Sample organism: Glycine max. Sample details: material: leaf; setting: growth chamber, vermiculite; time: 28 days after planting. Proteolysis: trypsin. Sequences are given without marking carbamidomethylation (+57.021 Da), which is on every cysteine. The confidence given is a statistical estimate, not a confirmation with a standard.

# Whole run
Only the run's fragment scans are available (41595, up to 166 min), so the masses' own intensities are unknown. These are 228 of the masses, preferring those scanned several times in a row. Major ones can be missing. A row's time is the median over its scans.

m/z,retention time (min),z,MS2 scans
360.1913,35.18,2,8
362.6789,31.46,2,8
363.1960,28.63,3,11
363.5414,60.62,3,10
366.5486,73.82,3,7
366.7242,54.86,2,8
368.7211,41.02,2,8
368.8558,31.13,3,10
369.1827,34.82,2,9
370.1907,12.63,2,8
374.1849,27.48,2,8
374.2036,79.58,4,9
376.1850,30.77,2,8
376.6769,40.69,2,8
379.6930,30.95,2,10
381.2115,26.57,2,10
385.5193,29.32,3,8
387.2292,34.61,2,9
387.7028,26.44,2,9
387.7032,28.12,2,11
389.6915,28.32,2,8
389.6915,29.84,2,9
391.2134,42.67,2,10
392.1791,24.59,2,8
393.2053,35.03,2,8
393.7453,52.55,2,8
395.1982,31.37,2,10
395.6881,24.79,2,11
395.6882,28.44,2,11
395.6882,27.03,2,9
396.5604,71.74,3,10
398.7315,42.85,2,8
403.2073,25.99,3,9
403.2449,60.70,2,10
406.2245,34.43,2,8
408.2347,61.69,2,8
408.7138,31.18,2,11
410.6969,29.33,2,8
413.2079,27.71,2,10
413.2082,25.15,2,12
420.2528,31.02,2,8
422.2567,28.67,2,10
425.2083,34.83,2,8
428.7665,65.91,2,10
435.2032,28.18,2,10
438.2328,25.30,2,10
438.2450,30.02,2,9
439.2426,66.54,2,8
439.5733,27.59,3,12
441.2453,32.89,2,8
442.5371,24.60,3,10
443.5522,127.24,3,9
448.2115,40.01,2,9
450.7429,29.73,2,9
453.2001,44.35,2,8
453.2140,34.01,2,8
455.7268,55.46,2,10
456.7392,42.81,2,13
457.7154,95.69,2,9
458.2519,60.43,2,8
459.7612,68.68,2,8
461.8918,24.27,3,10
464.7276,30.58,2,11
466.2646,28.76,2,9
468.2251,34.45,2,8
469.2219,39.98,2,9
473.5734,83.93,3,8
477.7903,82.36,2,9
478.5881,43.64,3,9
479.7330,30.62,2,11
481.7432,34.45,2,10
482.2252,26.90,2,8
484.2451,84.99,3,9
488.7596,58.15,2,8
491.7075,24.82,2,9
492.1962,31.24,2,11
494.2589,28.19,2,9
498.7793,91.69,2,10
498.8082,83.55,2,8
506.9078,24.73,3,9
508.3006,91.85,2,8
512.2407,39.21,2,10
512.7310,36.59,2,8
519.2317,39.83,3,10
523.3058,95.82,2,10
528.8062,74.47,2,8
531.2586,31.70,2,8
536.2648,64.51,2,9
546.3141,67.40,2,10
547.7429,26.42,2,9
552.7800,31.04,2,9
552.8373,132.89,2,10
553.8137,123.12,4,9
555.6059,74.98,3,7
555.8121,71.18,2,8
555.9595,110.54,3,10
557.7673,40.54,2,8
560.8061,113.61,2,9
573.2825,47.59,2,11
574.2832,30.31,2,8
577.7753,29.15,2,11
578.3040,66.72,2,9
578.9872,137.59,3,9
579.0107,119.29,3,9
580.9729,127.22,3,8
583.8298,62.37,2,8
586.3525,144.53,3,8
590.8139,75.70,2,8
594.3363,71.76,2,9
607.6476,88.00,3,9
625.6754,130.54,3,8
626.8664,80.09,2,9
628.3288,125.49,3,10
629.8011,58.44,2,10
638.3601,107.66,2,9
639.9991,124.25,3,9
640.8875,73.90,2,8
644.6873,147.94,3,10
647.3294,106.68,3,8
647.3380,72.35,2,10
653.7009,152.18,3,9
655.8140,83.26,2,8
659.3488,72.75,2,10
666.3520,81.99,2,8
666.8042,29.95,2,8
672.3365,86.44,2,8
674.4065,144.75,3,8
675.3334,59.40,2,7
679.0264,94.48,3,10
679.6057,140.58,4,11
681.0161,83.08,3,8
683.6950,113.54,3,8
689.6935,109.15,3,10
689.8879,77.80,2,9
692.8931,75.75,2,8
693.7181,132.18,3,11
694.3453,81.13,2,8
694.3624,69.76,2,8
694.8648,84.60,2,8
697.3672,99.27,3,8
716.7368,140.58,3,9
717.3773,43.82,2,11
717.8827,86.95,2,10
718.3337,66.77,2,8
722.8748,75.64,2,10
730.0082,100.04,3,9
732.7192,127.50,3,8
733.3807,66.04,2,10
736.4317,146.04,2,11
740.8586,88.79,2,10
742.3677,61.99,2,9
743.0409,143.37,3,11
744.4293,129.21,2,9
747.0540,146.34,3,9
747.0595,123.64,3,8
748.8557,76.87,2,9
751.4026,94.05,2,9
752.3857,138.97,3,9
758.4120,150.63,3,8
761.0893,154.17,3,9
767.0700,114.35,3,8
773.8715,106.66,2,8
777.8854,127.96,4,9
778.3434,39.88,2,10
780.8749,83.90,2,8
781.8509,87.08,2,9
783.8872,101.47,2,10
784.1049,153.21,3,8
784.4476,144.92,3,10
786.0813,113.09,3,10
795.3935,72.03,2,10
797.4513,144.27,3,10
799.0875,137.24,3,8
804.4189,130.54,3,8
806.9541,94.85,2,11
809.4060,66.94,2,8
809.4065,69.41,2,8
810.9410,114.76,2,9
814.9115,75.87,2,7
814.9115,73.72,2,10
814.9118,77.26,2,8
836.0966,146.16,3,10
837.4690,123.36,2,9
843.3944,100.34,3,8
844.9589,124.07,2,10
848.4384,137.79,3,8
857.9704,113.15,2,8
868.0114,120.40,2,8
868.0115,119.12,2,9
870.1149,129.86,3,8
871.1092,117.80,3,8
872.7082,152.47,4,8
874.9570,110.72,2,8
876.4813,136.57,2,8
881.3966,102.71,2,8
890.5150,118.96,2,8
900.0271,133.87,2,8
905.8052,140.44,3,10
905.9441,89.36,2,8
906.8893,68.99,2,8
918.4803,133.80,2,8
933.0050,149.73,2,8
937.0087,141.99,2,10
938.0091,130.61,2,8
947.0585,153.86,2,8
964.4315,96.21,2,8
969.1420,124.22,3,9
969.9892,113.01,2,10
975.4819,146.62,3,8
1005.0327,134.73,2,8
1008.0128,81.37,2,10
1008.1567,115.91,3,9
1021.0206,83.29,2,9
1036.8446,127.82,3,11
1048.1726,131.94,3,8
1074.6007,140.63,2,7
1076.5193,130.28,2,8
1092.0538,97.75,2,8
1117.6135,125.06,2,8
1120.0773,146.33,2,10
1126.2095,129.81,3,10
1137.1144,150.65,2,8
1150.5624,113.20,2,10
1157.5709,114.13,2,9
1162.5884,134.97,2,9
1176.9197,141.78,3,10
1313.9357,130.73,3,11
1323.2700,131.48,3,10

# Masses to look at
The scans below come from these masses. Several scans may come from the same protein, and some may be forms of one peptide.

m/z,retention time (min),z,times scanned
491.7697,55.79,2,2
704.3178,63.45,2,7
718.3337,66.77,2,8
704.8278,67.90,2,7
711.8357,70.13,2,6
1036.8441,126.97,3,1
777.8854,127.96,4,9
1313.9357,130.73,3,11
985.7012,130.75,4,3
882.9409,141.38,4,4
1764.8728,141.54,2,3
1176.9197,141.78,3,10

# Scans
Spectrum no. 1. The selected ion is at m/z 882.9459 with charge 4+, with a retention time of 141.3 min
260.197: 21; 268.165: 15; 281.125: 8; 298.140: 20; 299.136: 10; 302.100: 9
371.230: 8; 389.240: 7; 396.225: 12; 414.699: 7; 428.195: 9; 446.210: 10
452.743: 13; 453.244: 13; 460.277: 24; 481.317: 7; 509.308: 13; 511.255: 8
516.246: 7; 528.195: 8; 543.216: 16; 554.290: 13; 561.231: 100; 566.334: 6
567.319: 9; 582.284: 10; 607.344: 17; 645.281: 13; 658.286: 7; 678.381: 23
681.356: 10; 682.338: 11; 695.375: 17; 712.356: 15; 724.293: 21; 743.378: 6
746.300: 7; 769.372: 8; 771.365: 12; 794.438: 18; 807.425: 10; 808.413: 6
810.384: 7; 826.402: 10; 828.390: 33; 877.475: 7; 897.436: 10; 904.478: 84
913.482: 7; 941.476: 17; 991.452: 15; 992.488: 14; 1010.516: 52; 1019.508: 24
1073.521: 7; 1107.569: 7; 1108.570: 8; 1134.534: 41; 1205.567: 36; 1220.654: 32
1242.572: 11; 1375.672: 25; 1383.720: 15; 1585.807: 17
Top candidate: IAGGPLGEVTDPIYPGGSFDPLGLADDPEAFAELK
Confidence in the match: 90%
Other contenders: none
Source protein: Chlorophyll a-b binding protein 3, chloroplastic (CAB3, P09756)
Assignments:
260.197: 21 = y2; 268.165: 15 = internal GPL; 281.125: 8 = none; 298.140: 20 = internal PEA; 299.136: 10 = internal PGGS; 302.100: 9 = internal ADD
371.230: 8 = y3-H2O; 389.240: 7 = y3; 396.225: 12 = b5; 414.699: 7 = none; 428.195: 9 = none; 446.210: 10 = none
452.743: 13 = y8++; 453.244: 13 = y8++ 13C; 460.277: 24 = y4; 481.317: 7 = a6; 509.308: 13 = b6; 511.255: 8 = none
516.246: 7 = internal PEAFA; 528.195: 8 = none; 543.216: 16 = none; 554.290: 13 = none; 561.231: 100 = internal PGGSFD; 566.334: 6 = b7
567.319: 9 = none; 582.284: 10 = none; 607.344: 17 = y5; 645.281: 13 = none; 658.286: 7 = none; 678.381: 23 = y6
681.356: 10 = none; 682.338: 11 = none; 695.375: 17 = b8; 712.356: 15 = none; 724.293: 21 = none; 743.378: 6 = none
746.300: 7 = none; 769.372: 8 = none; 771.365: 12 = none; 794.438: 18 = b9; 807.425: 10 = y7; 808.413: 6 = none
810.384: 7 = none; 826.402: 10 = none; 828.390: 33 = none; 877.475: 7 = b10-H2O; 897.436: 10 = none; 904.478: 84 = y8
913.482: 7 = none; 941.476: 17 = none; 991.452: 15 = none; 992.488: 14 = none; 1010.516: 52 = b11; 1019.508: 24 = y9
1073.521: 7 = y21++; 1107.569: 7 = b12; 1108.570: 8 = b12 13C; 1134.534: 41 = y10; 1205.567: 36 = y11; 1220.654: 32 = b13
1242.572: 11 = none; 1375.672: 25 = y13; 1383.720: 15 = b14; 1585.807: 17 = y15

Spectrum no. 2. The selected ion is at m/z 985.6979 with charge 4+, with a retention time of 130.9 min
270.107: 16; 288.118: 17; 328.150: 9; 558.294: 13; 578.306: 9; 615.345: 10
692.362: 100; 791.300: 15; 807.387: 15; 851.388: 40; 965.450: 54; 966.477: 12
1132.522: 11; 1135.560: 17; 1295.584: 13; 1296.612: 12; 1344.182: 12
Top candidate: YLGPFSGEPPSYLTGEFPGDYGWDTAGLSADPETFAK
Confidence in the match: 60%
Other contenders: none
Source protein: Chlorophyll a-b binding protein 3, chloroplastic (CAB3, P09756) (or a close relative), if the peptide is right
Assignments:
270.107: 16 = internal PGD; 288.118: 17 = internal TGE; 328.150: 9 = internal PET; 558.294: 13 = internal PPSYL; 578.306: 9 = b5; 615.345: 10 = none
692.362: 100 = y6; 791.300: 15 = none; 807.387: 15 = y7; 851.388: 40 = b8; 965.450: 54 = y9; 966.477: 12 = none
1132.522: 11 = b11; 1135.560: 17 = y11; 1295.584: 13 = b12; 1296.612: 12 = none; 1344.182: 12 = none

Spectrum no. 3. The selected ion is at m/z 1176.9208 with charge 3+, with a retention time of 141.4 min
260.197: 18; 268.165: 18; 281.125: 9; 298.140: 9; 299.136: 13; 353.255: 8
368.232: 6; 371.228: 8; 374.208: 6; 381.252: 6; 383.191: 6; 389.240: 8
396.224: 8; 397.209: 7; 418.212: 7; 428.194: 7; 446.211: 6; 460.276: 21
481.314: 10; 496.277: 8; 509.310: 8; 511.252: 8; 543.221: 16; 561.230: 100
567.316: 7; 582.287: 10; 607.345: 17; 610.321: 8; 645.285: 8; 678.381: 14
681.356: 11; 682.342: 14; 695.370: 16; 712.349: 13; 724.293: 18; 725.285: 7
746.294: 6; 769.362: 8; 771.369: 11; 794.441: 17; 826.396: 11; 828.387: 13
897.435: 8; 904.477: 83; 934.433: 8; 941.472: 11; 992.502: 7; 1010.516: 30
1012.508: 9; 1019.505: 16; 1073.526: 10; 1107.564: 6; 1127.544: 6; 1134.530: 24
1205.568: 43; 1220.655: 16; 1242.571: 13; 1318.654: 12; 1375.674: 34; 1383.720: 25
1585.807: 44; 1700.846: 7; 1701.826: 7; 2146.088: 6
The same neutral mass as scan 1, at another charge and at about the same time. The peaks in common include that scan's y6, y8, y9, y10, y11, y13, y15 and y21++.
Top candidate: IAGGPLGEVTDPIYPGGSFDPLGLADDPEAFAELK
Confidence in the match: 99%
Other contenders: none
Source protein: Chlorophyll a-b binding protein 3, chloroplastic (CAB3, P09756)
Assignments:
260.197: 18 = y2; 268.165: 18 = internal GPL; 281.125: 9 = none; 298.140: 9 = internal PEA; 299.136: 13 = internal PGGS; 353.255: 8 = none
368.232: 6 = a5; 371.228: 8 = y3-H2O; 374.208: 6 = internal PIY; 381.252: 6 = internal PLGL; 383.191: 6 = internal DPLG; 389.240: 8 = y3
396.224: 8 = b5; 397.209: 7 = internal PLGE; 418.212: 7 = none; 428.194: 7 = none; 446.211: 6 = none; 460.276: 21 = y4
481.314: 10 = a6; 496.277: 8 = internal PLGEV; 509.310: 8 = b6; 511.252: 8 = none; 543.221: 16 = none; 561.230: 100 = internal PGGSFD
567.316: 7 = internal PLGLAD; 582.287: 10 = none; 607.345: 17 = y5; 610.321: 8 = none; 645.285: 8 = internal PEAFAE; 678.381: 14 = y6
681.356: 11 = none; 682.342: 14 = none; 695.370: 16 = b8; 712.349: 13 = none; 724.293: 18 = none; 725.285: 7 = none
746.294: 6 = none; 769.362: 8 = none; 771.369: 11 = none; 794.441: 17 = b9; 826.396: 11 = none; 828.387: 13 = none
897.435: 8 = none; 904.477: 83 = y8; 934.433: 8 = none; 941.472: 11 = none; 992.502: 7 = b11-H2O; 1010.516: 30 = b11
1012.508: 9 = none; 1019.505: 16 = y9; 1073.526: 10 = y21++; 1107.564: 6 = b12; 1127.544: 6 = none; 1134.530: 24 = y10
1205.568: 43 = y11; 1220.655: 16 = b13; 1242.571: 13 = none; 1318.654: 12 = y12; 1375.674: 34 = y13; 1383.720: 25 = b14
1585.807: 44 = y15; 1700.846: 7 = y16; 1701.826: 7 = none; 2146.088: 6 = none

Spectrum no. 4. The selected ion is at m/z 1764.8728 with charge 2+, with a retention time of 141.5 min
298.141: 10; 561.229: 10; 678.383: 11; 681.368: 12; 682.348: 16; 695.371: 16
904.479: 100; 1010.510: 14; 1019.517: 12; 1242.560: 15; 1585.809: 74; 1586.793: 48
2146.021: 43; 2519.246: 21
The same neutral mass as scan 3, in a different charge state and at about the same time. The peaks in common include scan 3's b8, b11, y6, y8, y9 and y15.
Top candidate: IAGGPLGEVTDPIYPGGSFDPLGLADDPEAFAELK
Confidence in the match: 60%
Other contenders: none
Source protein: Chlorophyll a-b binding protein 3, chloroplastic (CAB3, P09756), if the peptide is right
Assignments:
298.141: 10 = internal PEA; 561.229: 10 = internal PGGSFD; 678.383: 11 = y6; 681.368: 12 = none; 682.348: 16 = none; 695.371: 16 = b8
904.479: 100 = y8; 1010.510: 14 = b11; 1019.517: 12 = y9; 1242.560: 15 = none; 1585.809: 74 = y15; 1586.793: 48 = none
2146.021: 43 = y21; 2519.246: 21 = y24

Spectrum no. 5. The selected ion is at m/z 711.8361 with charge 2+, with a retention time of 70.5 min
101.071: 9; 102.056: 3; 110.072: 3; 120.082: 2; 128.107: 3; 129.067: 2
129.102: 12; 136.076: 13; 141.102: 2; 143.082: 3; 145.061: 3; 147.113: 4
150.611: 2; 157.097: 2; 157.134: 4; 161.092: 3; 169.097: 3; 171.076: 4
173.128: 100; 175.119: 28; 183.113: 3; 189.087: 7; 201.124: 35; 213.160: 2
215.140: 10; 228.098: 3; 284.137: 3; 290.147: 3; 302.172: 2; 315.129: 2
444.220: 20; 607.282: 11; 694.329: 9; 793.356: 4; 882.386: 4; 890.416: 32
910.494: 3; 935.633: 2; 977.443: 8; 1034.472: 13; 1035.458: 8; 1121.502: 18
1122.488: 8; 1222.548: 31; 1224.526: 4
Top candidate: TVTSGSPWYGPDR
Confidence in the match: 99%
Other contenders: none
Source protein: a variant or close relative of Chlorophyll a-b binding protein 3, chloroplastic (CAB3, P09756)
Assignments:
101.071: 9 = none; 102.056: 3 = none; 110.072: 3 = none; 120.082: 2 = none; 128.107: 3 = none; 129.067: 2 = none
129.102: 12 = none; 136.076: 13 = imm(Y); 141.102: 2 = none; 143.082: 3 = none; 145.061: 3 = internal SG; 147.113: 4 = none
150.611: 2 = none; 157.097: 2 = none; 157.134: 4 = none; 161.092: 3 = internal TS-CO; 169.097: 3 = none; 171.076: 4 = internal TS-H2O
173.128: 100 = a2; 175.119: 28 = y1; 183.113: 3 = b2-H2O; 189.087: 7 = internal TS; 201.124: 35 = b2; 213.160: 2 = none
215.140: 10 = none; 228.098: 3 = none; 284.137: 3 = internal PW; 290.147: 3 = y2; 302.172: 2 = b3; 315.129: 2 = none
444.220: 20 = y4; 607.282: 11 = y5; 694.329: 9 = none; 793.356: 4 = y6; 882.386: 4 = none; 890.416: 32 = y7
910.494: 3 = none; 935.633: 2 = none; 977.443: 8 = y8; 1034.472: 13 = y9; 1035.458: 8 = none; 1121.502: 18 = y10
1122.488: 8 = none; 1222.548: 31 = y11; 1224.526: 4 = none

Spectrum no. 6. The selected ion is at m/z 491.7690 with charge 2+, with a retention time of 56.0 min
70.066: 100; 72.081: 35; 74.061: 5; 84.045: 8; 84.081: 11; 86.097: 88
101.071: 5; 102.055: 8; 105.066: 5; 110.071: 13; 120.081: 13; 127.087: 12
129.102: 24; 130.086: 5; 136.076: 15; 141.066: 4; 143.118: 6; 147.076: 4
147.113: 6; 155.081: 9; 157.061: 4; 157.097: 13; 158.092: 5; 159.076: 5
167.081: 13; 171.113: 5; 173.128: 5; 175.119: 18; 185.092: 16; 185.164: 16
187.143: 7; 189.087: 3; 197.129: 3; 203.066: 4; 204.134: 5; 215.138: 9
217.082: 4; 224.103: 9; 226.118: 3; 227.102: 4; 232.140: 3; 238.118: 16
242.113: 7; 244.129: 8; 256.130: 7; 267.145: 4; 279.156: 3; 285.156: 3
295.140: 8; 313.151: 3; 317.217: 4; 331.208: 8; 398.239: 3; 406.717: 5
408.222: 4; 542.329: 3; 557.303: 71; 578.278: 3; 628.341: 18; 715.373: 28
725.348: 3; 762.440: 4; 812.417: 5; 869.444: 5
Top candidate: LGPSAPEVGR
Confidence in the match: 99%
Other contenders: none
Source protein: Chlorophyll a-b binding protein 3, chloroplastic (CAB3, P09756)
Assignments:
70.066: 100 = imm(P); 72.081: 35 = imm(V); 74.061: 5 = none; 84.045: 8 = imm(E-H2O); 84.081: 11 = none; 86.097: 88 = imm(L/I)
101.071: 5 = none; 102.055: 8 = imm(E); 105.066: 5 = none; 110.071: 13 = none; 120.081: 13 = none; 127.087: 12 = internal GP-CO
129.102: 24 = internal VG-CO; 130.086: 5 = none; 136.076: 15 = none; 141.066: 4 = internal SA-H2O; 143.118: 6 = a2; 147.076: 4 = none
147.113: 6 = none; 155.081: 9 = internal GP; 157.061: 4 = none; 157.097: 13 = internal VG; 158.092: 5 = y1-NH3; 159.076: 5 = internal SA
167.081: 13 = internal PS-H2O; 171.113: 5 = b2; 173.128: 5 = none; 175.119: 18 = y1; 185.092: 16 = internal PS; 185.164: 16 = none
187.143: 7 = none; 189.087: 3 = none; 197.129: 3 = none; 203.066: 4 = none; 204.134: 5 = none; 215.138: 9 = none
217.082: 4 = none; 224.103: 9 = internal GPS-H2O; 226.118: 3 = none; 227.102: 4 = internal PE; 232.140: 3 = y2; 238.118: 16 = internal PSA-H2O
242.113: 7 = internal GPS; 244.129: 8 = none; 256.130: 7 = internal PSA; 267.145: 4 = none; 279.156: 3 = y5++; 285.156: 3 = none
295.140: 8 = none; 313.151: 3 = internal GPSA; 317.217: 4 = none; 331.208: 8 = y3; 398.239: 3 = none; 406.717: 5 = y8++
408.222: 4 = b5-H2O; 542.329: 3 = none; 557.303: 71 = y5; 578.278: 3 = none; 628.341: 18 = y6; 715.373: 28 = y7
725.348: 3 = none; 762.440: 4 = none; 812.417: 5 = y8; 869.444: 5 = y9

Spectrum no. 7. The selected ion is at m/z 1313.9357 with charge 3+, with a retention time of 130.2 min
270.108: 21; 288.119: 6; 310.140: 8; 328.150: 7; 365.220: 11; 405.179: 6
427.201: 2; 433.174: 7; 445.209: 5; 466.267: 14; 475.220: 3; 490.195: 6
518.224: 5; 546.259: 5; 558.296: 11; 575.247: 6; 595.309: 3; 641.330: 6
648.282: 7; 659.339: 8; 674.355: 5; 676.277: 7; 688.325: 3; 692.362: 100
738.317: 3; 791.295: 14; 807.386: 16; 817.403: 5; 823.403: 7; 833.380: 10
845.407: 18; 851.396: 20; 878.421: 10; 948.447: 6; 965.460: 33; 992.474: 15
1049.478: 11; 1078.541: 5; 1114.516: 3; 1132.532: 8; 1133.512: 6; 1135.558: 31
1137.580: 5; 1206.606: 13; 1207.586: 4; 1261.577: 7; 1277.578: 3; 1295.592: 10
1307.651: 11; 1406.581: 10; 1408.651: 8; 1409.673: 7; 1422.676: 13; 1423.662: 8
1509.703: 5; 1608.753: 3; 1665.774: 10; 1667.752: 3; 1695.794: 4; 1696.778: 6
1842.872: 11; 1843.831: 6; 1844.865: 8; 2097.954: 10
Top candidate: YLGPFSGEPPSYLTGEFPGDYGWDTAGLSADPETFAK
Confidence in the match: 99%
Other contenders: none
Source protein: Chlorophyll a-b binding protein 3, chloroplastic (CAB3, P09756) (or a close relative)
Assignments:
270.108: 21 = internal PGD; 288.119: 6 = internal TGE; 310.140: 8 = internal PET-H2O; 328.150: 7 = internal PET; 365.220: 11 = y3; 405.179: 6 = none
427.201: 2 = none; 433.174: 7 = internal PGDY; 445.209: 5 = internal PPSY; 466.267: 14 = y4; 475.220: 3 = internal PETF; 490.195: 6 = internal PGDYG
518.224: 5 = internal PFSGE; 546.259: 5 = internal PETFA; 558.296: 11 = internal PPSYL; 575.247: 6 = none; 595.309: 3 = y5; 641.330: 6 = none
648.282: 7 = none; 659.339: 8 = internal PPSYLT; 674.355: 5 = y6-H2O; 676.277: 7 = internal PGDYGW; 688.325: 3 = none; 692.362: 100 = y6
738.317: 3 = none; 791.295: 14 = none; 807.386: 16 = y7; 817.403: 5 = none; 823.403: 7 = a8; 833.380: 10 = none
845.407: 18 = none; 851.396: 20 = b8; 878.421: 10 = y8; 948.447: 6 = b9; 965.460: 33 = y9; 992.474: 15 = none
1049.478: 11 = y20++; 1078.541: 5 = y10; 1114.516: 3 = b11-H2O; 1132.532: 8 = b11; 1133.512: 6 = none; 1135.558: 31 = y11
1137.580: 5 = none; 1206.606: 13 = y12; 1207.586: 4 = none; 1261.577: 7 = none; 1277.578: 3 = b12-H2O; 1295.592: 10 = b12
1307.651: 11 = y13; 1406.581: 10 = none; 1408.651: 8 = none; 1409.673: 7 = none; 1422.676: 13 = y14; 1423.662: 8 = none
1509.703: 5 = none; 1608.753: 3 = y15; 1665.774: 10 = y16; 1667.752: 3 = none; 1695.794: 4 = b16; 1696.778: 6 = none
1842.872: 11 = b17; 1843.831: 6 = none; 1844.865: 8 = none; 2097.954: 10 = y20

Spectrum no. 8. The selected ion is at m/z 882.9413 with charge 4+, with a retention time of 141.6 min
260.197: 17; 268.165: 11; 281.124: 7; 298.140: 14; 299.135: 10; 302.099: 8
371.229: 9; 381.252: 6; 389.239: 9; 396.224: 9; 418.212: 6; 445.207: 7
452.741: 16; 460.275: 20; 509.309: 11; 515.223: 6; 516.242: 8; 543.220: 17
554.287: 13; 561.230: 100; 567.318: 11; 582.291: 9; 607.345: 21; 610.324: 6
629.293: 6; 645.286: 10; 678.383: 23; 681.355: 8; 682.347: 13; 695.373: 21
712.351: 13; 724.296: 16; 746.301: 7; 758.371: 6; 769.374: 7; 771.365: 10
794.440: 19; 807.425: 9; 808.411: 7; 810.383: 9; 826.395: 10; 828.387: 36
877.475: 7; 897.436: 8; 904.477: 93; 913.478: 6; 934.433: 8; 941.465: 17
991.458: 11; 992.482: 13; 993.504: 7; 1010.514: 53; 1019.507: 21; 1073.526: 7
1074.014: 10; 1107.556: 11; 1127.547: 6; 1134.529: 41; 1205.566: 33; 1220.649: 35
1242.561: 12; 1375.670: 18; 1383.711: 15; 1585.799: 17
Same neutral mass as scan 3, at another charge and at about the same time. The peaks in common include scan 3's y6, y8, y9, y10, y11, y13, y15 and y21++.
Top candidate: IAGGPLGEVTDPIYPGGSFDPLGLADDPEAFAELK
Confidence in the match: 99%
Other contenders: none
Source protein: Chlorophyll a-b binding protein 3, chloroplastic (CAB3, P09756)
Assignments:
260.197: 17 = y2; 268.165: 11 = internal GPL; 281.124: 7 = none; 298.140: 14 = internal PEA; 299.135: 10 = internal PGGS; 302.099: 8 = internal ADD
371.229: 9 = y3-H2O; 381.252: 6 = internal PLGL; 389.239: 9 = y3; 396.224: 9 = b5; 418.212: 6 = none; 445.207: 7 = internal PEAF
452.741: 16 = y8++; 460.275: 20 = y4; 509.309: 11 = b6; 515.223: 6 = none; 516.242: 8 = internal PEAFA; 543.220: 17 = none
554.287: 13 = none; 561.230: 100 = internal PGGSFD; 567.318: 11 = internal PLGLAD; 582.291: 9 = none; 607.345: 21 = y5; 610.324: 6 = none
629.293: 6 = none; 645.286: 10 = internal PEAFAE; 678.383: 23 = y6; 681.355: 8 = none; 682.347: 13 = none; 695.373: 21 = b8
712.351: 13 = none; 724.296: 16 = none; 746.301: 7 = none; 758.371: 6 = none; 769.374: 7 = none; 771.365: 10 = none
794.440: 19 = b9; 807.425: 9 = y7; 808.411: 7 = none; 810.383: 9 = none; 826.395: 10 = none; 828.387: 36 = none
877.475: 7 = b10-H2O; 897.436: 8 = none; 904.477: 93 = y8; 913.478: 6 = none; 934.433: 8 = none; 941.465: 17 = none
991.458: 11 = none; 992.482: 13 = none; 993.504: 7 = none; 1010.514: 53 = b11; 1019.507: 21 = y9; 1073.526: 7 = y21++
1074.014: 10 = none; 1107.556: 11 = b12; 1127.547: 6 = none; 1134.529: 41 = y10; 1205.566: 33 = y11; 1220.649: 35 = b13
1242.561: 12 = none; 1375.670: 18 = y13; 1383.711: 15 = b14; 1585.799: 17 = y15

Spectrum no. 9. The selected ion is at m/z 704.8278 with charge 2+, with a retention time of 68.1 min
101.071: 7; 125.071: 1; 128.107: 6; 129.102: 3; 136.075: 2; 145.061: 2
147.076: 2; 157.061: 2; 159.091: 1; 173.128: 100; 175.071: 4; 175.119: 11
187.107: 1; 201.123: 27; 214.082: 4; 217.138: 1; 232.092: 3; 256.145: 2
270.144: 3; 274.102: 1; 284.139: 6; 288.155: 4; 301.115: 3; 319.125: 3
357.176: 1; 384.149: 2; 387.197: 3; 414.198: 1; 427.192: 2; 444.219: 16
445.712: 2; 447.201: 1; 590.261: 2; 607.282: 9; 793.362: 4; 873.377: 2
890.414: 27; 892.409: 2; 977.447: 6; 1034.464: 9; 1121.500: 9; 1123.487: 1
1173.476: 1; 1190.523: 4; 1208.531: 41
Top candidate: TVSSGSPWYGPDR
Confidence in the match: 99%
Other contenders: none
Source protein: a variant or close relative of Chlorophyll a-b binding protein 3, chloroplastic (CAB3, P09756)
Assignments:
101.071: 7 = none; 125.071: 1 = none; 128.107: 6 = none; 129.102: 3 = none; 136.075: 2 = imm(Y); 145.061: 2 = internal SG
147.076: 2 = internal SS-CO; 157.061: 2 = internal SS-H2O; 159.091: 1 = imm(W); 173.128: 100 = a2; 175.071: 4 = internal SS; 175.119: 11 = y1
187.107: 1 = internal VS; 201.123: 27 = b2; 214.082: 4 = internal SSG-H2O; 217.138: 1 = none; 232.092: 3 = internal SSG; 256.145: 2 = internal PW-CO
270.144: 3 = b3-H2O; 274.102: 1 = none; 284.139: 6 = internal PW; 288.155: 4 = b3; 301.115: 3 = none; 319.125: 3 = internal SSGS
357.176: 1 = b4-H2O; 384.149: 2 = none; 387.197: 3 = y3; 414.198: 1 = b5-H2O; 427.192: 2 = y4-NH3; 444.219: 16 = y4
445.712: 2 = y7++; 447.201: 1 = internal PWY; 590.261: 2 = y5-NH3; 607.282: 9 = y5; 793.362: 4 = y6; 873.377: 2 = none
890.414: 27 = y7; 892.409: 2 = none; 977.447: 6 = y8; 1034.464: 9 = y9; 1121.500: 9 = y10; 1123.487: 1 = none
1173.476: 1 = none; 1190.523: 4 = y11-H2O; 1208.531: 41 = y11

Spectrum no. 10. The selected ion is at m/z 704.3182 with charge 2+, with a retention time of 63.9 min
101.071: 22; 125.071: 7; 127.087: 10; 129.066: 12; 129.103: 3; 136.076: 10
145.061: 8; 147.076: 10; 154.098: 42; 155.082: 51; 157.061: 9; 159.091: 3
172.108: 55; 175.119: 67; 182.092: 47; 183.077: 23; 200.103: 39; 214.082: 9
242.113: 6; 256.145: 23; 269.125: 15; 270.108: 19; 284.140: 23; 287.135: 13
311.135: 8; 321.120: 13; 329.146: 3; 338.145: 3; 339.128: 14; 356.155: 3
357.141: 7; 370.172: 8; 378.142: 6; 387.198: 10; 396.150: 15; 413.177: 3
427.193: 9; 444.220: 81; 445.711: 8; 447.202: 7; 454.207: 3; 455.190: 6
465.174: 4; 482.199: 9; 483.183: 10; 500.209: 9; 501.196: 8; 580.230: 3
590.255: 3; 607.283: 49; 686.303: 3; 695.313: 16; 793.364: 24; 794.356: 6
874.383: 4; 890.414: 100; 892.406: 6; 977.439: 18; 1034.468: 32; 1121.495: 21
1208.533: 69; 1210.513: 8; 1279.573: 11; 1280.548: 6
Top candidate: QASSGSPWYGPDR
Confidence in the match: 99%
Other contenders: none
Source protein: a variant or close relative of Chlorophyll a-b binding protein 3, chloroplastic (CAB3, P09756)
Assignments:
101.071: 22 = a1; 125.071: 7 = none; 127.087: 10 = internal GP-CO; 129.066: 12 = none; 129.103: 3 = none; 136.076: 10 = imm(Y)
145.061: 8 = internal SG; 147.076: 10 = none; 154.098: 42 = none; 155.082: 51 = internal GP; 157.061: 9 = none; 159.091: 3 = imm(W)
172.108: 55 = a2; 175.119: 67 = y1; 182.092: 47 = b2-H2O; 183.077: 23 = b2-NH3; 200.103: 39 = b2; 214.082: 9 = none
242.113: 6 = internal GSP; 256.145: 23 = internal PW-CO; 269.125: 15 = b3-H2O; 270.108: 19 = b3-NH3; 284.140: 23 = internal PW; 287.135: 13 = b3
311.135: 8 = none; 321.120: 13 = none; 329.146: 3 = internal SGSP; 338.145: 3 = none; 339.128: 14 = none; 356.155: 3 = b4-H2O
357.141: 7 = b4-NH3; 370.172: 8 = y3-NH3; 378.142: 6 = none; 387.198: 10 = y3; 396.150: 15 = none; 413.177: 3 = b5-H2O
427.193: 9 = y4-NH3; 444.220: 81 = y4; 445.711: 8 = y7++; 447.202: 7 = internal PWY; 454.207: 3 = none; 455.190: 6 = none
465.174: 4 = none; 482.199: 9 = none; 483.183: 10 = none; 500.209: 9 = b6-H2O; 501.196: 8 = b6-NH3; 580.230: 3 = none
590.255: 3 = y5-NH3; 607.283: 49 = y5; 686.303: 3 = none; 695.313: 16 = parent-H2O++; 793.364: 24 = y6; 794.356: 6 = none
874.383: 4 = none; 890.414: 100 = y7; 892.406: 6 = none; 977.439: 18 = y8; 1034.468: 32 = y9; 1121.495: 21 = y10
1208.533: 69 = y11; 1210.513: 8 = none; 1279.573: 11 = y12; 1280.548: 6 = none

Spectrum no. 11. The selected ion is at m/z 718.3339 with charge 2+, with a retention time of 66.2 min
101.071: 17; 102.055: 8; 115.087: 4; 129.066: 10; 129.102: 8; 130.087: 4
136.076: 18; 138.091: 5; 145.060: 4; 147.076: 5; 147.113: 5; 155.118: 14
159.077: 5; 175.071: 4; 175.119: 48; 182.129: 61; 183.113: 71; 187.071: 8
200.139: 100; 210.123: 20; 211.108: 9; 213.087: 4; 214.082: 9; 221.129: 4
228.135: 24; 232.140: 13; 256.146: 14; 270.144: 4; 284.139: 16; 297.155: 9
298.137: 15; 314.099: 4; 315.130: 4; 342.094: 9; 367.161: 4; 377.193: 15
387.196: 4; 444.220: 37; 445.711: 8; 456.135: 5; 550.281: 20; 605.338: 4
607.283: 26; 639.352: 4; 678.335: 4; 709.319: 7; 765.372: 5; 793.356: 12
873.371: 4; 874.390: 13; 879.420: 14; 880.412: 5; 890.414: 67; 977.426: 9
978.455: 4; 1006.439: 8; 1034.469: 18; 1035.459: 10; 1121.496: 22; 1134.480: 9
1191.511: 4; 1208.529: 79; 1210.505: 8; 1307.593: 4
Top candidate: QVSSGSPWYGPDR
Confidence in the match: 99%
Other contenders: none
Source protein: Chlorophyll a-b binding protein 3, chloroplastic (CAB3, P09756)
Assignments:
101.071: 17 = a1; 102.055: 8 = none; 115.087: 4 = none; 129.066: 10 = none; 129.102: 8 = none; 130.087: 4 = none
136.076: 18 = imm(Y); 138.091: 5 = none; 145.060: 4 = internal SG; 147.076: 5 = internal SS-CO; 147.113: 5 = none; 155.118: 14 = none
159.077: 5 = none; 175.071: 4 = internal SS; 175.119: 48 = y1; 182.129: 61 = none; 183.113: 71 = none; 187.071: 8 = none
200.139: 100 = a2; 210.123: 20 = b2-H2O; 211.108: 9 = b2-NH3; 213.087: 4 = internal PD; 214.082: 9 = none; 221.129: 4 = none
228.135: 24 = b2; 232.140: 13 = none; 256.146: 14 = internal PW-CO; 270.144: 4 = none; 284.139: 16 = internal PW; 297.155: 9 = b3-H2O
298.137: 15 = b3-NH3; 314.099: 4 = none; 315.130: 4 = none; 342.094: 9 = none; 367.161: 4 = none; 377.193: 15 = none
387.196: 4 = y3; 444.220: 37 = y4; 445.711: 8 = y7++; 456.135: 5 = none; 550.281: 20 = none; 605.338: 4 = none
607.283: 26 = y5; 639.352: 4 = none; 678.335: 4 = none; 709.319: 7 = parent-H2O++; 765.372: 5 = none; 793.356: 12 = y6
873.371: 4 = none; 874.390: 13 = none; 879.420: 14 = none; 880.412: 5 = none; 890.414: 67 = y7; 977.426: 9 = none
978.455: 4 = none; 1006.439: 8 = none; 1034.469: 18 = y9; 1035.459: 10 = none; 1121.496: 22 = y10; 1134.480: 9 = none
1191.511: 4 = y11-NH3; 1208.529: 79 = y11; 1210.505: 8 = none; 1307.593: 4 = y12

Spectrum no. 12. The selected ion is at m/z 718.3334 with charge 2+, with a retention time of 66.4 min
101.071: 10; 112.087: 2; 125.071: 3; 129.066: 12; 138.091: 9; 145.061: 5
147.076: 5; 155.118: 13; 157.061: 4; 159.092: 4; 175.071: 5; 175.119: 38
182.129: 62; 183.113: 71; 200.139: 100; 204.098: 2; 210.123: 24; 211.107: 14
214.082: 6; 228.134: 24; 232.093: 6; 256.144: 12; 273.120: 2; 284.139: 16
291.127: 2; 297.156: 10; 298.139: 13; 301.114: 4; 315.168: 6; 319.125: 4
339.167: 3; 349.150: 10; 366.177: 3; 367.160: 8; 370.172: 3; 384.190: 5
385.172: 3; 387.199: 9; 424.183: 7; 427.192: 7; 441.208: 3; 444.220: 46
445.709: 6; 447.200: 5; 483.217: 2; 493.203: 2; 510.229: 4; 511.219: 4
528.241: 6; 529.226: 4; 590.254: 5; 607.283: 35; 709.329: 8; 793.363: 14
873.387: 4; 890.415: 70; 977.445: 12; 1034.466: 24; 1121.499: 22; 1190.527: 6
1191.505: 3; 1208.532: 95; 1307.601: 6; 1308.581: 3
Same precursor as scan 11 and at about the same time. Recurring here: scan 11's y5, y6, y7, y7++, y9, y10, y11 and y12.
Top candidate: QVSSGSPWYGPDR
Confidence in the match: 99%
Other contenders: none
Source protein: Chlorophyll a-b binding protein 3, chloroplastic (CAB3, P09756)
Assignments:
101.071: 10 = a1; 112.087: 2 = imm(R-NH3); 125.071: 3 = none; 129.066: 12 = none; 138.091: 9 = none; 145.061: 5 = internal SG
147.076: 5 = internal SS-CO; 155.118: 13 = none; 157.061: 4 = internal SS-H2O; 159.092: 4 = imm(W); 175.071: 5 = internal SS; 175.119: 38 = y1
182.129: 62 = none; 183.113: 71 = none; 200.139: 100 = a2; 204.098: 2 = none; 210.123: 24 = b2-H2O; 211.107: 14 = b2-NH3
214.082: 6 = internal SSG-H2O; 228.134: 24 = b2; 232.093: 6 = internal SSG; 256.144: 12 = internal PW-CO; 273.120: 2 = y2-NH3; 284.139: 16 = internal PW
291.127: 2 = none; 297.156: 10 = b3-H2O; 298.139: 13 = b3-NH3; 301.114: 4 = none; 315.168: 6 = b3; 319.125: 4 = internal SSGS
339.167: 3 = none; 349.150: 10 = none; 366.177: 3 = none; 367.160: 8 = none; 370.172: 3 = y3-NH3; 384.190: 5 = b4-H2O
385.172: 3 = b4-NH3; 387.199: 9 = y3; 424.183: 7 = none; 427.192: 7 = y4-NH3; 441.208: 3 = b5-H2O; 444.220: 46 = y4
445.709: 6 = y7++; 447.200: 5 = internal PWY; 483.217: 2 = none; 493.203: 2 = none; 510.229: 4 = none; 511.219: 4 = none
528.241: 6 = b6-H2O; 529.226: 4 = b6-NH3; 590.254: 5 = y5-NH3; 607.283: 35 = y5; 709.329: 8 = parent-H2O++; 793.363: 14 = y6
873.387: 4 = y7-NH3; 890.415: 70 = y7; 977.445: 12 = y8; 1034.466: 24 = y9; 1121.499: 22 = y10; 1190.527: 6 = y11-H2O
1191.505: 3 = y11-NH3; 1208.532: 95 = y11; 1307.601: 6 = y12; 1308.581: 3 = none

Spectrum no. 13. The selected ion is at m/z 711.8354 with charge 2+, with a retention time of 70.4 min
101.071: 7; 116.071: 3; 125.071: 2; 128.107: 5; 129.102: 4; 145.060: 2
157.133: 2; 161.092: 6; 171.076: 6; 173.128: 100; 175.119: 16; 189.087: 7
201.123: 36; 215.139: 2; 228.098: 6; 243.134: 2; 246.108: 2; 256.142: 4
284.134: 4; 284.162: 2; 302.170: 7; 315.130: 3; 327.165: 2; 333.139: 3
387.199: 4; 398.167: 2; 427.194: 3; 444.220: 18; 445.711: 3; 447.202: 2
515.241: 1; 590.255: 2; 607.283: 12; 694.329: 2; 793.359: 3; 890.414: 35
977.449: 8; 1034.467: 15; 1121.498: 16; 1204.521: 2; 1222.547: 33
Same precursor as scan 5 and at about the same time. The peaks in common include scan 5's y4, y5, y6, y7, y8, y9, y10 and y11.
Top candidate: TVTSGSPWYGPDR
Confidence in the match: 99%
Other contenders: none
Source protein: a variant or close relative of Chlorophyll a-b binding protein 3, chloroplastic (CAB3, P09756)
Assignments:
101.071: 7 = none; 116.071: 3 = none; 125.071: 2 = none; 128.107: 5 = none; 129.102: 4 = none; 145.060: 2 = internal SG
157.133: 2 = none; 161.092: 6 = internal TS-CO; 171.076: 6 = internal TS-H2O; 173.128: 100 = a2; 175.119: 16 = y1; 189.087: 7 = internal TS
201.123: 36 = b2; 215.139: 2 = none; 228.098: 6 = internal TSG-H2O; 243.134: 2 = none; 246.108: 2 = internal TSG; 256.142: 4 = none
284.134: 4 = none; 284.162: 2 = b3-H2O; 302.170: 7 = b3; 315.130: 3 = none; 327.165: 2 = none; 333.139: 3 = internal TSGS
387.199: 4 = y3; 398.167: 2 = none; 427.194: 3 = y4-NH3; 444.220: 18 = y4; 445.711: 3 = y7++; 447.202: 2 = internal PWY
515.241: 1 = b6-H2O; 590.255: 2 = y5-NH3; 607.283: 12 = y5; 694.329: 2 = none; 793.359: 3 = y6; 890.414: 35 = y7
977.449: 8 = y8; 1034.467: 15 = y9; 1121.498: 16 = y10; 1204.521: 2 = none; 1222.547: 33 = y11

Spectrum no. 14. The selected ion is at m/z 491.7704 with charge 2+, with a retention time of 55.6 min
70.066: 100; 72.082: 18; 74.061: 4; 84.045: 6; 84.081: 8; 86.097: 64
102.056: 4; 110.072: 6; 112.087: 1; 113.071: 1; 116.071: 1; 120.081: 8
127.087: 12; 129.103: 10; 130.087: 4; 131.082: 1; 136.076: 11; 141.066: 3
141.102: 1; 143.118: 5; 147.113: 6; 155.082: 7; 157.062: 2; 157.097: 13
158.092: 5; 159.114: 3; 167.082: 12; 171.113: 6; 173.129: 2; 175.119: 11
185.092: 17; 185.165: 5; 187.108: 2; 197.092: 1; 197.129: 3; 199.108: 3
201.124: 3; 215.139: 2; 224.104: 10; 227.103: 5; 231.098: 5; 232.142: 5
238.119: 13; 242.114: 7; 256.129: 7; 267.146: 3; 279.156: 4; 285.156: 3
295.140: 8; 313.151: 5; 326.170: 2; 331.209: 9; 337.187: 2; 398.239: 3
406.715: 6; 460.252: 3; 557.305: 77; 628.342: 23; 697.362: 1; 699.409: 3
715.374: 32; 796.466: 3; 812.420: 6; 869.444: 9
Same precursor as scan 6 and at about the same time. The peaks in common include that scan's y3, y5, y5++, y6, y7, y8, y8++ and y9.
Top candidate: LGPSAPEVGR
Confidence in the match: 99%
Other contenders: none
Source protein: Chlorophyll a-b binding protein 3, chloroplastic (CAB3, P09756)
Assignments:
70.066: 100 = imm(P); 72.082: 18 = imm(V); 74.061: 4 = none; 84.045: 6 = imm(E-H2O); 84.081: 8 = none; 86.097: 64 = imm(L/I)
102.056: 4 = imm(E); 110.072: 6 = none; 112.087: 1 = imm(R-NH3); 113.071: 1 = none; 116.071: 1 = none; 120.081: 8 = none
127.087: 12 = internal GP-CO; 129.103: 10 = internal VG-CO; 130.087: 4 = none; 131.082: 1 = none; 136.076: 11 = none; 141.066: 3 = none
141.102: 1 = none; 143.118: 5 = a2; 147.113: 6 = none; 155.082: 7 = internal GP; 157.062: 2 = none; 157.097: 13 = internal VG
158.092: 5 = y1-NH3; 159.114: 3 = none; 167.082: 12 = internal PS-H2O; 171.113: 6 = b2; 173.129: 2 = none; 175.119: 11 = y1
185.092: 17 = internal PS; 185.165: 5 = none; 187.108: 2 = none; 197.092: 1 = none; 197.129: 3 = none; 199.108: 3 = internal PE-CO
201.124: 3 = none; 215.139: 2 = none; 224.104: 10 = internal GPS-H2O; 227.103: 5 = internal PE; 231.098: 5 = none; 232.142: 5 = y2
238.119: 13 = internal PSA-H2O; 242.114: 7 = internal GPS; 256.129: 7 = internal PSA; 267.146: 3 = none; 279.156: 4 = y5++; 285.156: 3 = none
295.140: 8 = none; 313.151: 5 = internal GPSA; 326.170: 2 = internal PEV; 331.209: 9 = y3; 337.187: 2 = b4-H2O; 398.239: 3 = none
406.715: 6 = y8++; 460.252: 3 = y4; 557.305: 77 = y5; 628.342: 23 = y6; 697.362: 1 = y7-H2O; 699.409: 3 = none
715.374: 32 = y7; 796.466: 3 = none; 812.420: 6 = y8; 869.444: 9 = y9

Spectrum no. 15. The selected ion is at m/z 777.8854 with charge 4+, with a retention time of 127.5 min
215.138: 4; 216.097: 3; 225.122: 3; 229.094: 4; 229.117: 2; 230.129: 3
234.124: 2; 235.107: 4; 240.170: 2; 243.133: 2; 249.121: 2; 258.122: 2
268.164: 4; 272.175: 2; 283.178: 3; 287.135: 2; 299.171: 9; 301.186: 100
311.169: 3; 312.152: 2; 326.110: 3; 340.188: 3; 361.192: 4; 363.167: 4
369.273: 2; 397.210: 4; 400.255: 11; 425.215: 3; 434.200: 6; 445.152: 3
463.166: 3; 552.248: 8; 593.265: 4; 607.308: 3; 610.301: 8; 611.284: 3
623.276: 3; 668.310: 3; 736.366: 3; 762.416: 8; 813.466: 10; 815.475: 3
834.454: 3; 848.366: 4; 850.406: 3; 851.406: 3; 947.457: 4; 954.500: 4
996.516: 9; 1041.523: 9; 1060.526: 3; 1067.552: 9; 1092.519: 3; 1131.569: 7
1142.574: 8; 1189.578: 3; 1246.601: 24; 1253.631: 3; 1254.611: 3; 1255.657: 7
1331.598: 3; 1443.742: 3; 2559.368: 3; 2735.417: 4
Top candidate: GPLENLADHLADPVNNNAWAYATNFVPGK
Confidence in the match: 90%
Other contenders: none
Source protein: a variant or close relative of Chlorophyll a-b binding protein 3, chloroplastic (CAB3, P09756)
Assignments:
215.138: 4 = internal LE-CO; 216.097: 3 = internal TN; 225.122: 3 = internal LE-H2O; 229.094: 4 = internal NN; 229.117: 2 = none; 230.129: 3 = internal AW-CO
234.124: 2 = none; 235.107: 4 = internal AY; 240.170: 2 = a3; 243.133: 2 = internal LE; 249.121: 2 = none; 258.122: 2 = internal AW
268.164: 4 = b3; 272.175: 2 = none; 283.178: 3 = y3-H2O; 287.135: 2 = internal ATN; 299.171: 9 = internal NLA; 301.186: 100 = y3
311.169: 3 = internal PVN; 312.152: 2 = none; 326.110: 3 = none; 340.188: 3 = internal PLE; 361.192: 4 = none; 363.167: 4 = internal TNF
369.273: 2 = none; 397.210: 4 = b4; 400.255: 11 = y4; 425.215: 3 = internal PVNN; 434.200: 6 = internal ATNF; 445.152: 3 = none
463.166: 3 = none; 552.248: 8 = none; 593.265: 4 = none; 607.308: 3 = b6-NH3; 610.301: 8 = none; 611.284: 3 = none
623.276: 3 = none; 668.310: 3 = none; 736.366: 3 = none; 762.416: 8 = y7; 813.466: 10 = none; 815.475: 3 = none
834.454: 3 = none; 848.366: 4 = none; 850.406: 3 = none; 851.406: 3 = none; 947.457: 4 = b9; 954.500: 4 = none
996.516: 9 = y9; 1041.523: 9 = none; 1060.526: 3 = b10; 1067.552: 9 = y10; 1092.519: 3 = none; 1131.569: 7 = b11
1142.574: 8 = none; 1189.578: 3 = none; 1246.601: 24 = b12; 1253.631: 3 = y11; 1254.611: 3 = none; 1255.657: 7 = none
1331.598: 3 = none; 1443.742: 3 = none; 2559.368: 3 = none; 2735.417: 4 = none

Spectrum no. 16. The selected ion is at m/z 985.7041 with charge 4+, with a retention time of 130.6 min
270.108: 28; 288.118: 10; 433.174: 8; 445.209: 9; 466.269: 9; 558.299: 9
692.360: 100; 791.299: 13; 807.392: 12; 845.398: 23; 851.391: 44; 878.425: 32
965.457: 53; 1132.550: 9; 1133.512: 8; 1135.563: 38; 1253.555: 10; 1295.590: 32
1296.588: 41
The same neutral mass as scan 7, at another charge and at about the same time. Recurring here: that scan's b8, b12, y4, y6, y7, y8, y9 and y11.
Top candidate: YLGPFSGEPPSYLTGEFPGDYGWDTAGLSADPETFAK
Confidence in the match: 90%
Other contenders: none
Source protein: Chlorophyll a-b binding protein 3, chloroplastic (CAB3, P09756) (or a close relative)
Assignments:
270.108: 28 = internal PGD; 288.118: 10 = internal TGE; 433.174: 8 = internal PGDY; 445.209: 9 = internal PPSY; 466.269: 9 = y4; 558.299: 9 = none
692.360: 100 = y6; 791.299: 13 = none; 807.392: 12 = y7; 845.398: 23 = none; 851.391: 44 = b8; 878.425: 32 = y8
965.457: 53 = y9; 1132.550: 9 = none; 1133.512: 8 = none; 1135.563: 38 = y11; 1253.555: 10 = none; 1295.590: 32 = b12
1296.588: 41 = b12 13C

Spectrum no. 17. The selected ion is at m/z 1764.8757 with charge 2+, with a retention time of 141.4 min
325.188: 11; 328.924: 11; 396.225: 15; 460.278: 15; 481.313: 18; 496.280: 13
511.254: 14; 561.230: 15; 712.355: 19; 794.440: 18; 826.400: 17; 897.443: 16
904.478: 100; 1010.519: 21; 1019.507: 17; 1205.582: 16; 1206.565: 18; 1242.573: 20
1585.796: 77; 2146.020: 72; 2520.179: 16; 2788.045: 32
Same neutral mass as scan 8, at another charge and at about the same time. Shared peaks include that scan's b5, b9, b11, y4, y8, y9, y11 and y15.
Top candidate: IAGGPLGEVTDPIYPGGSFDPLGLADDPEAFAELK
Confidence in the match: 90%
Other contenders: none
Source protein: Chlorophyll a-b binding protein 3, chloroplastic (CAB3, P09756)
Assignments:
325.188: 11 = internal GGPL; 328.924: 11 = none; 396.225: 15 = b5; 460.278: 15 = y4; 481.313: 18 = none; 496.280: 13 = internal PLGEV
511.254: 14 = none; 561.230: 15 = internal PGGSFD; 712.355: 19 = none; 794.440: 18 = b9; 826.400: 17 = none; 897.443: 16 = none
904.478: 100 = y8; 1010.519: 21 = b11; 1019.507: 17 = y9; 1205.582: 16 = y11; 1206.565: 18 = none; 1242.573: 20 = none
1585.796: 77 = y15; 2146.020: 72 = y21; 2520.179: 16 = none; 2788.045: 32 = none

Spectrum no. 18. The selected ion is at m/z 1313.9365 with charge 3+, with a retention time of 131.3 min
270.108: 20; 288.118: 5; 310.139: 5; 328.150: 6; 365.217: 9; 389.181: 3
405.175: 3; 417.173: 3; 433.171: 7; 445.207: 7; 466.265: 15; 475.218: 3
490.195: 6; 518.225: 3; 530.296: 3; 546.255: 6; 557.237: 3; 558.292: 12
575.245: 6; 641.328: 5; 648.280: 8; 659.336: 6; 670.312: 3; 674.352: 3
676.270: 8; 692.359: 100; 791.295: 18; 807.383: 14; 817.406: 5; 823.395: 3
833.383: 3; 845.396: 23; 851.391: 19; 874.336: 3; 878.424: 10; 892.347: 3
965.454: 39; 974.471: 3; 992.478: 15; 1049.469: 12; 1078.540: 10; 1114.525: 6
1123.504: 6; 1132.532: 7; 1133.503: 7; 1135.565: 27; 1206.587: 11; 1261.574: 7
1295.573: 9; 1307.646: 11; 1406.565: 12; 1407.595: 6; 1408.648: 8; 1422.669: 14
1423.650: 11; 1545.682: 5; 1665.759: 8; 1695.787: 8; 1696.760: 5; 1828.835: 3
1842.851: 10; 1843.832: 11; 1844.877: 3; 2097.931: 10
The same neutral mass as scan 16, at another charge. Shared peaks include that scan's b8, b12, y4, y6, y7, y8, y9 and y11.
Top candidate: YLGPFSGEPPSYLTGEFPGDYGWDTAGLSADPETFAK
Confidence in the match: 99%
Other contenders: none
Source protein: Chlorophyll a-b binding protein 3, chloroplastic (CAB3, P09756) (or a close relative)
Assignments:
270.108: 20 = internal PGD; 288.118: 5 = internal TGE; 310.139: 5 = internal PET-H2O; 328.150: 6 = internal PET; 365.217: 9 = y3; 389.181: 3 = internal GPFS
405.175: 3 = none; 417.173: 3 = internal FPGD; 433.171: 7 = internal PGDY; 445.207: 7 = internal PPSY; 466.265: 15 = y4; 475.218: 3 = internal PETF
490.195: 6 = internal PGDYG; 518.225: 3 = internal PFSGE; 530.296: 3 = none; 546.255: 6 = internal PETFA; 557.237: 3 = none; 558.292: 12 = internal PPSYL
575.245: 6 = none; 641.328: 5 = none; 648.280: 8 = none; 659.336: 6 = internal PPSYLT; 670.312: 3 = none; 674.352: 3 = y6-H2O
676.270: 8 = internal PGDYGW; 692.359: 100 = y6; 791.295: 18 = none; 807.383: 14 = y7; 817.406: 5 = none; 823.395: 3 = a8
833.383: 3 = y16++; 845.396: 23 = none; 851.391: 19 = b8; 874.336: 3 = none; 878.424: 10 = y8; 892.347: 3 = none
965.454: 39 = y9; 974.471: 3 = none; 992.478: 15 = none; 1049.469: 12 = y20++; 1078.540: 10 = y10; 1114.525: 6 = b11-H2O
1123.504: 6 = none; 1132.532: 7 = b11; 1133.503: 7 = none; 1135.565: 27 = y11; 1206.587: 11 = y12; 1261.574: 7 = none
1295.573: 9 = b12; 1307.646: 11 = y13; 1406.565: 12 = none; 1407.595: 6 = none; 1408.648: 8 = none; 1422.669: 14 = y14
1423.650: 11 = none; 1545.682: 5 = none; 1665.759: 8 = y16; 1695.787: 8 = b16; 1696.760: 5 = none; 1828.835: 3 = y17
1842.851: 10 = b17; 1843.832: 11 = none; 1844.877: 3 = none; 2097.931: 10 = y20

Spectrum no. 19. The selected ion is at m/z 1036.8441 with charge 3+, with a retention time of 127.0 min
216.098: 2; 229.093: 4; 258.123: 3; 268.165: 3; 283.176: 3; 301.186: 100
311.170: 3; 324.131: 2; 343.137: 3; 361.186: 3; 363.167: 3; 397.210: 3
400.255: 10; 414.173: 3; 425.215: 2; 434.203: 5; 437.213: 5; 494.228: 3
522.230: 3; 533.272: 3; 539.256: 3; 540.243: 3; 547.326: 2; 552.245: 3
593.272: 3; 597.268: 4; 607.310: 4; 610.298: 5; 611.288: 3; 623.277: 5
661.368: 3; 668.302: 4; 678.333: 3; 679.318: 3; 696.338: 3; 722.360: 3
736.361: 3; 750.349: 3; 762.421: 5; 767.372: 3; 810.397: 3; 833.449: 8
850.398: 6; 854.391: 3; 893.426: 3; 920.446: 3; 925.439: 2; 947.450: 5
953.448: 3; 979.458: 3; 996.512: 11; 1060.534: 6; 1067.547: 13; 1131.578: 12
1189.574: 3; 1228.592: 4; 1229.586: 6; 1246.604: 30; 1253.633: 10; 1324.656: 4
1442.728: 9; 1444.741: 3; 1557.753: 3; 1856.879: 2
The same neutral mass as scan 15, at another charge. Recurring here: scan 15's b11, b12, y3, y4, y7, y9, y10 and y11.
Top candidate: GPLENLADHLADPVNNNAWAYATNFVPGK
Confidence in the match: 99%
Other contenders: none
Source protein: a variant or close relative of Chlorophyll a-b binding protein 3, chloroplastic (CAB3, P09756)
Assignments:
216.098: 2 = internal TN; 229.093: 4 = internal NN; 258.123: 3 = internal AW; 268.165: 3 = b3; 283.176: 3 = y3-H2O; 301.186: 100 = y3
311.170: 3 = internal PVN; 324.131: 2 = internal ADH; 343.137: 3 = internal NNN; 361.186: 3 = internal NFV; 363.167: 3 = internal TNF; 397.210: 3 = b4
400.255: 10 = y4; 414.173: 3 = internal NNNA; 425.215: 2 = internal PVNN; 434.203: 5 = internal ATNF; 437.213: 5 = internal LADH; 494.228: 3 = b5-NH3
522.230: 3 = none; 533.272: 3 = none; 539.256: 3 = internal PVNNN; 540.243: 3 = none; 547.326: 2 = y5; 552.245: 3 = none
593.272: 3 = none; 597.268: 4 = none; 607.310: 4 = b6-NH3; 610.298: 5 = internal PVNNNA; 611.288: 3 = none; 623.277: 5 = none
661.368: 3 = y6; 668.302: 4 = none; 678.333: 3 = none; 679.318: 3 = none; 696.338: 3 = none; 722.360: 3 = none
736.361: 3 = none; 750.349: 3 = none; 762.421: 5 = y7; 767.372: 3 = none; 810.397: 3 = b8; 833.449: 8 = y8
850.398: 6 = none; 854.391: 3 = none; 893.426: 3 = none; 920.446: 3 = none; 925.439: 2 = none; 947.450: 5 = b9
953.448: 3 = none; 979.458: 3 = none; 996.512: 11 = y9; 1060.534: 6 = b10; 1067.547: 13 = y10; 1131.578: 12 = b11
1189.574: 3 = none; 1228.592: 4 = b12-H2O; 1229.586: 6 = b12-NH3; 1246.604: 30 = b12; 1253.633: 10 = y11; 1324.656: 4 = y12
1442.728: 9 = b14; 1444.741: 3 = none; 1557.753: 3 = none; 1856.879: 2 = none

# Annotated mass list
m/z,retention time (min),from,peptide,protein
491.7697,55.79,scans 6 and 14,LGPSAPEVGR,CAB3
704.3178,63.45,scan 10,QASSGSPWYGPDR,a variant or close relative of CAB3
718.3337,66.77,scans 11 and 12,QVSSGSPWYGPDR,CAB3
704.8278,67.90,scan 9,TVSSGSPWYGPDR,a variant or close relative of CAB3
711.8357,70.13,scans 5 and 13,TVTSGSPWYGPDR,a variant or close relative of CAB3
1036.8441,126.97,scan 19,GPLENLADHLADPVNNNAWAYATNFVPGK,a variant or close relative of CAB3
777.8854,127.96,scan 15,GPLENLADHLADPVNNNAWAYATNFVPGK,a variant or close relative of CAB3
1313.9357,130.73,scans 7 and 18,YLGPFSGEPPSYLTGEFPGDYGWDTAGLSADPETFAK,CAB3 (or a close relative)
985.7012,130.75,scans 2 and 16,YLGPFSGEPPSYLTGEFPGDYGWDTAGLSADPETFAK,CAB3 (or a close relative)
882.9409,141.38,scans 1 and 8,IAGGPLGEVTDPIYPGGSFDPLGLADDPEAFAELK,CAB3
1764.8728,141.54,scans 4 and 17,IAGGPLGEVTDPIYPGGSFDPLGLADDPEAFAELK,CAB3
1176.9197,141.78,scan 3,IAGGPLGEVTDPIYPGGSFDPLGLADDPEAFAELK,CAB3

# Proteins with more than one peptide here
- Scans 1, 3, 5, 6, 7, 8, 9, 10, 11, 12, 13, 14, 15, 16, 17, 18 and 19: 8 peptides of Chlorophyll a-b binding protein 3, chloroplastic (CAB3, P09756) or of its close relatives. Scans 2 and 4 may belong here too.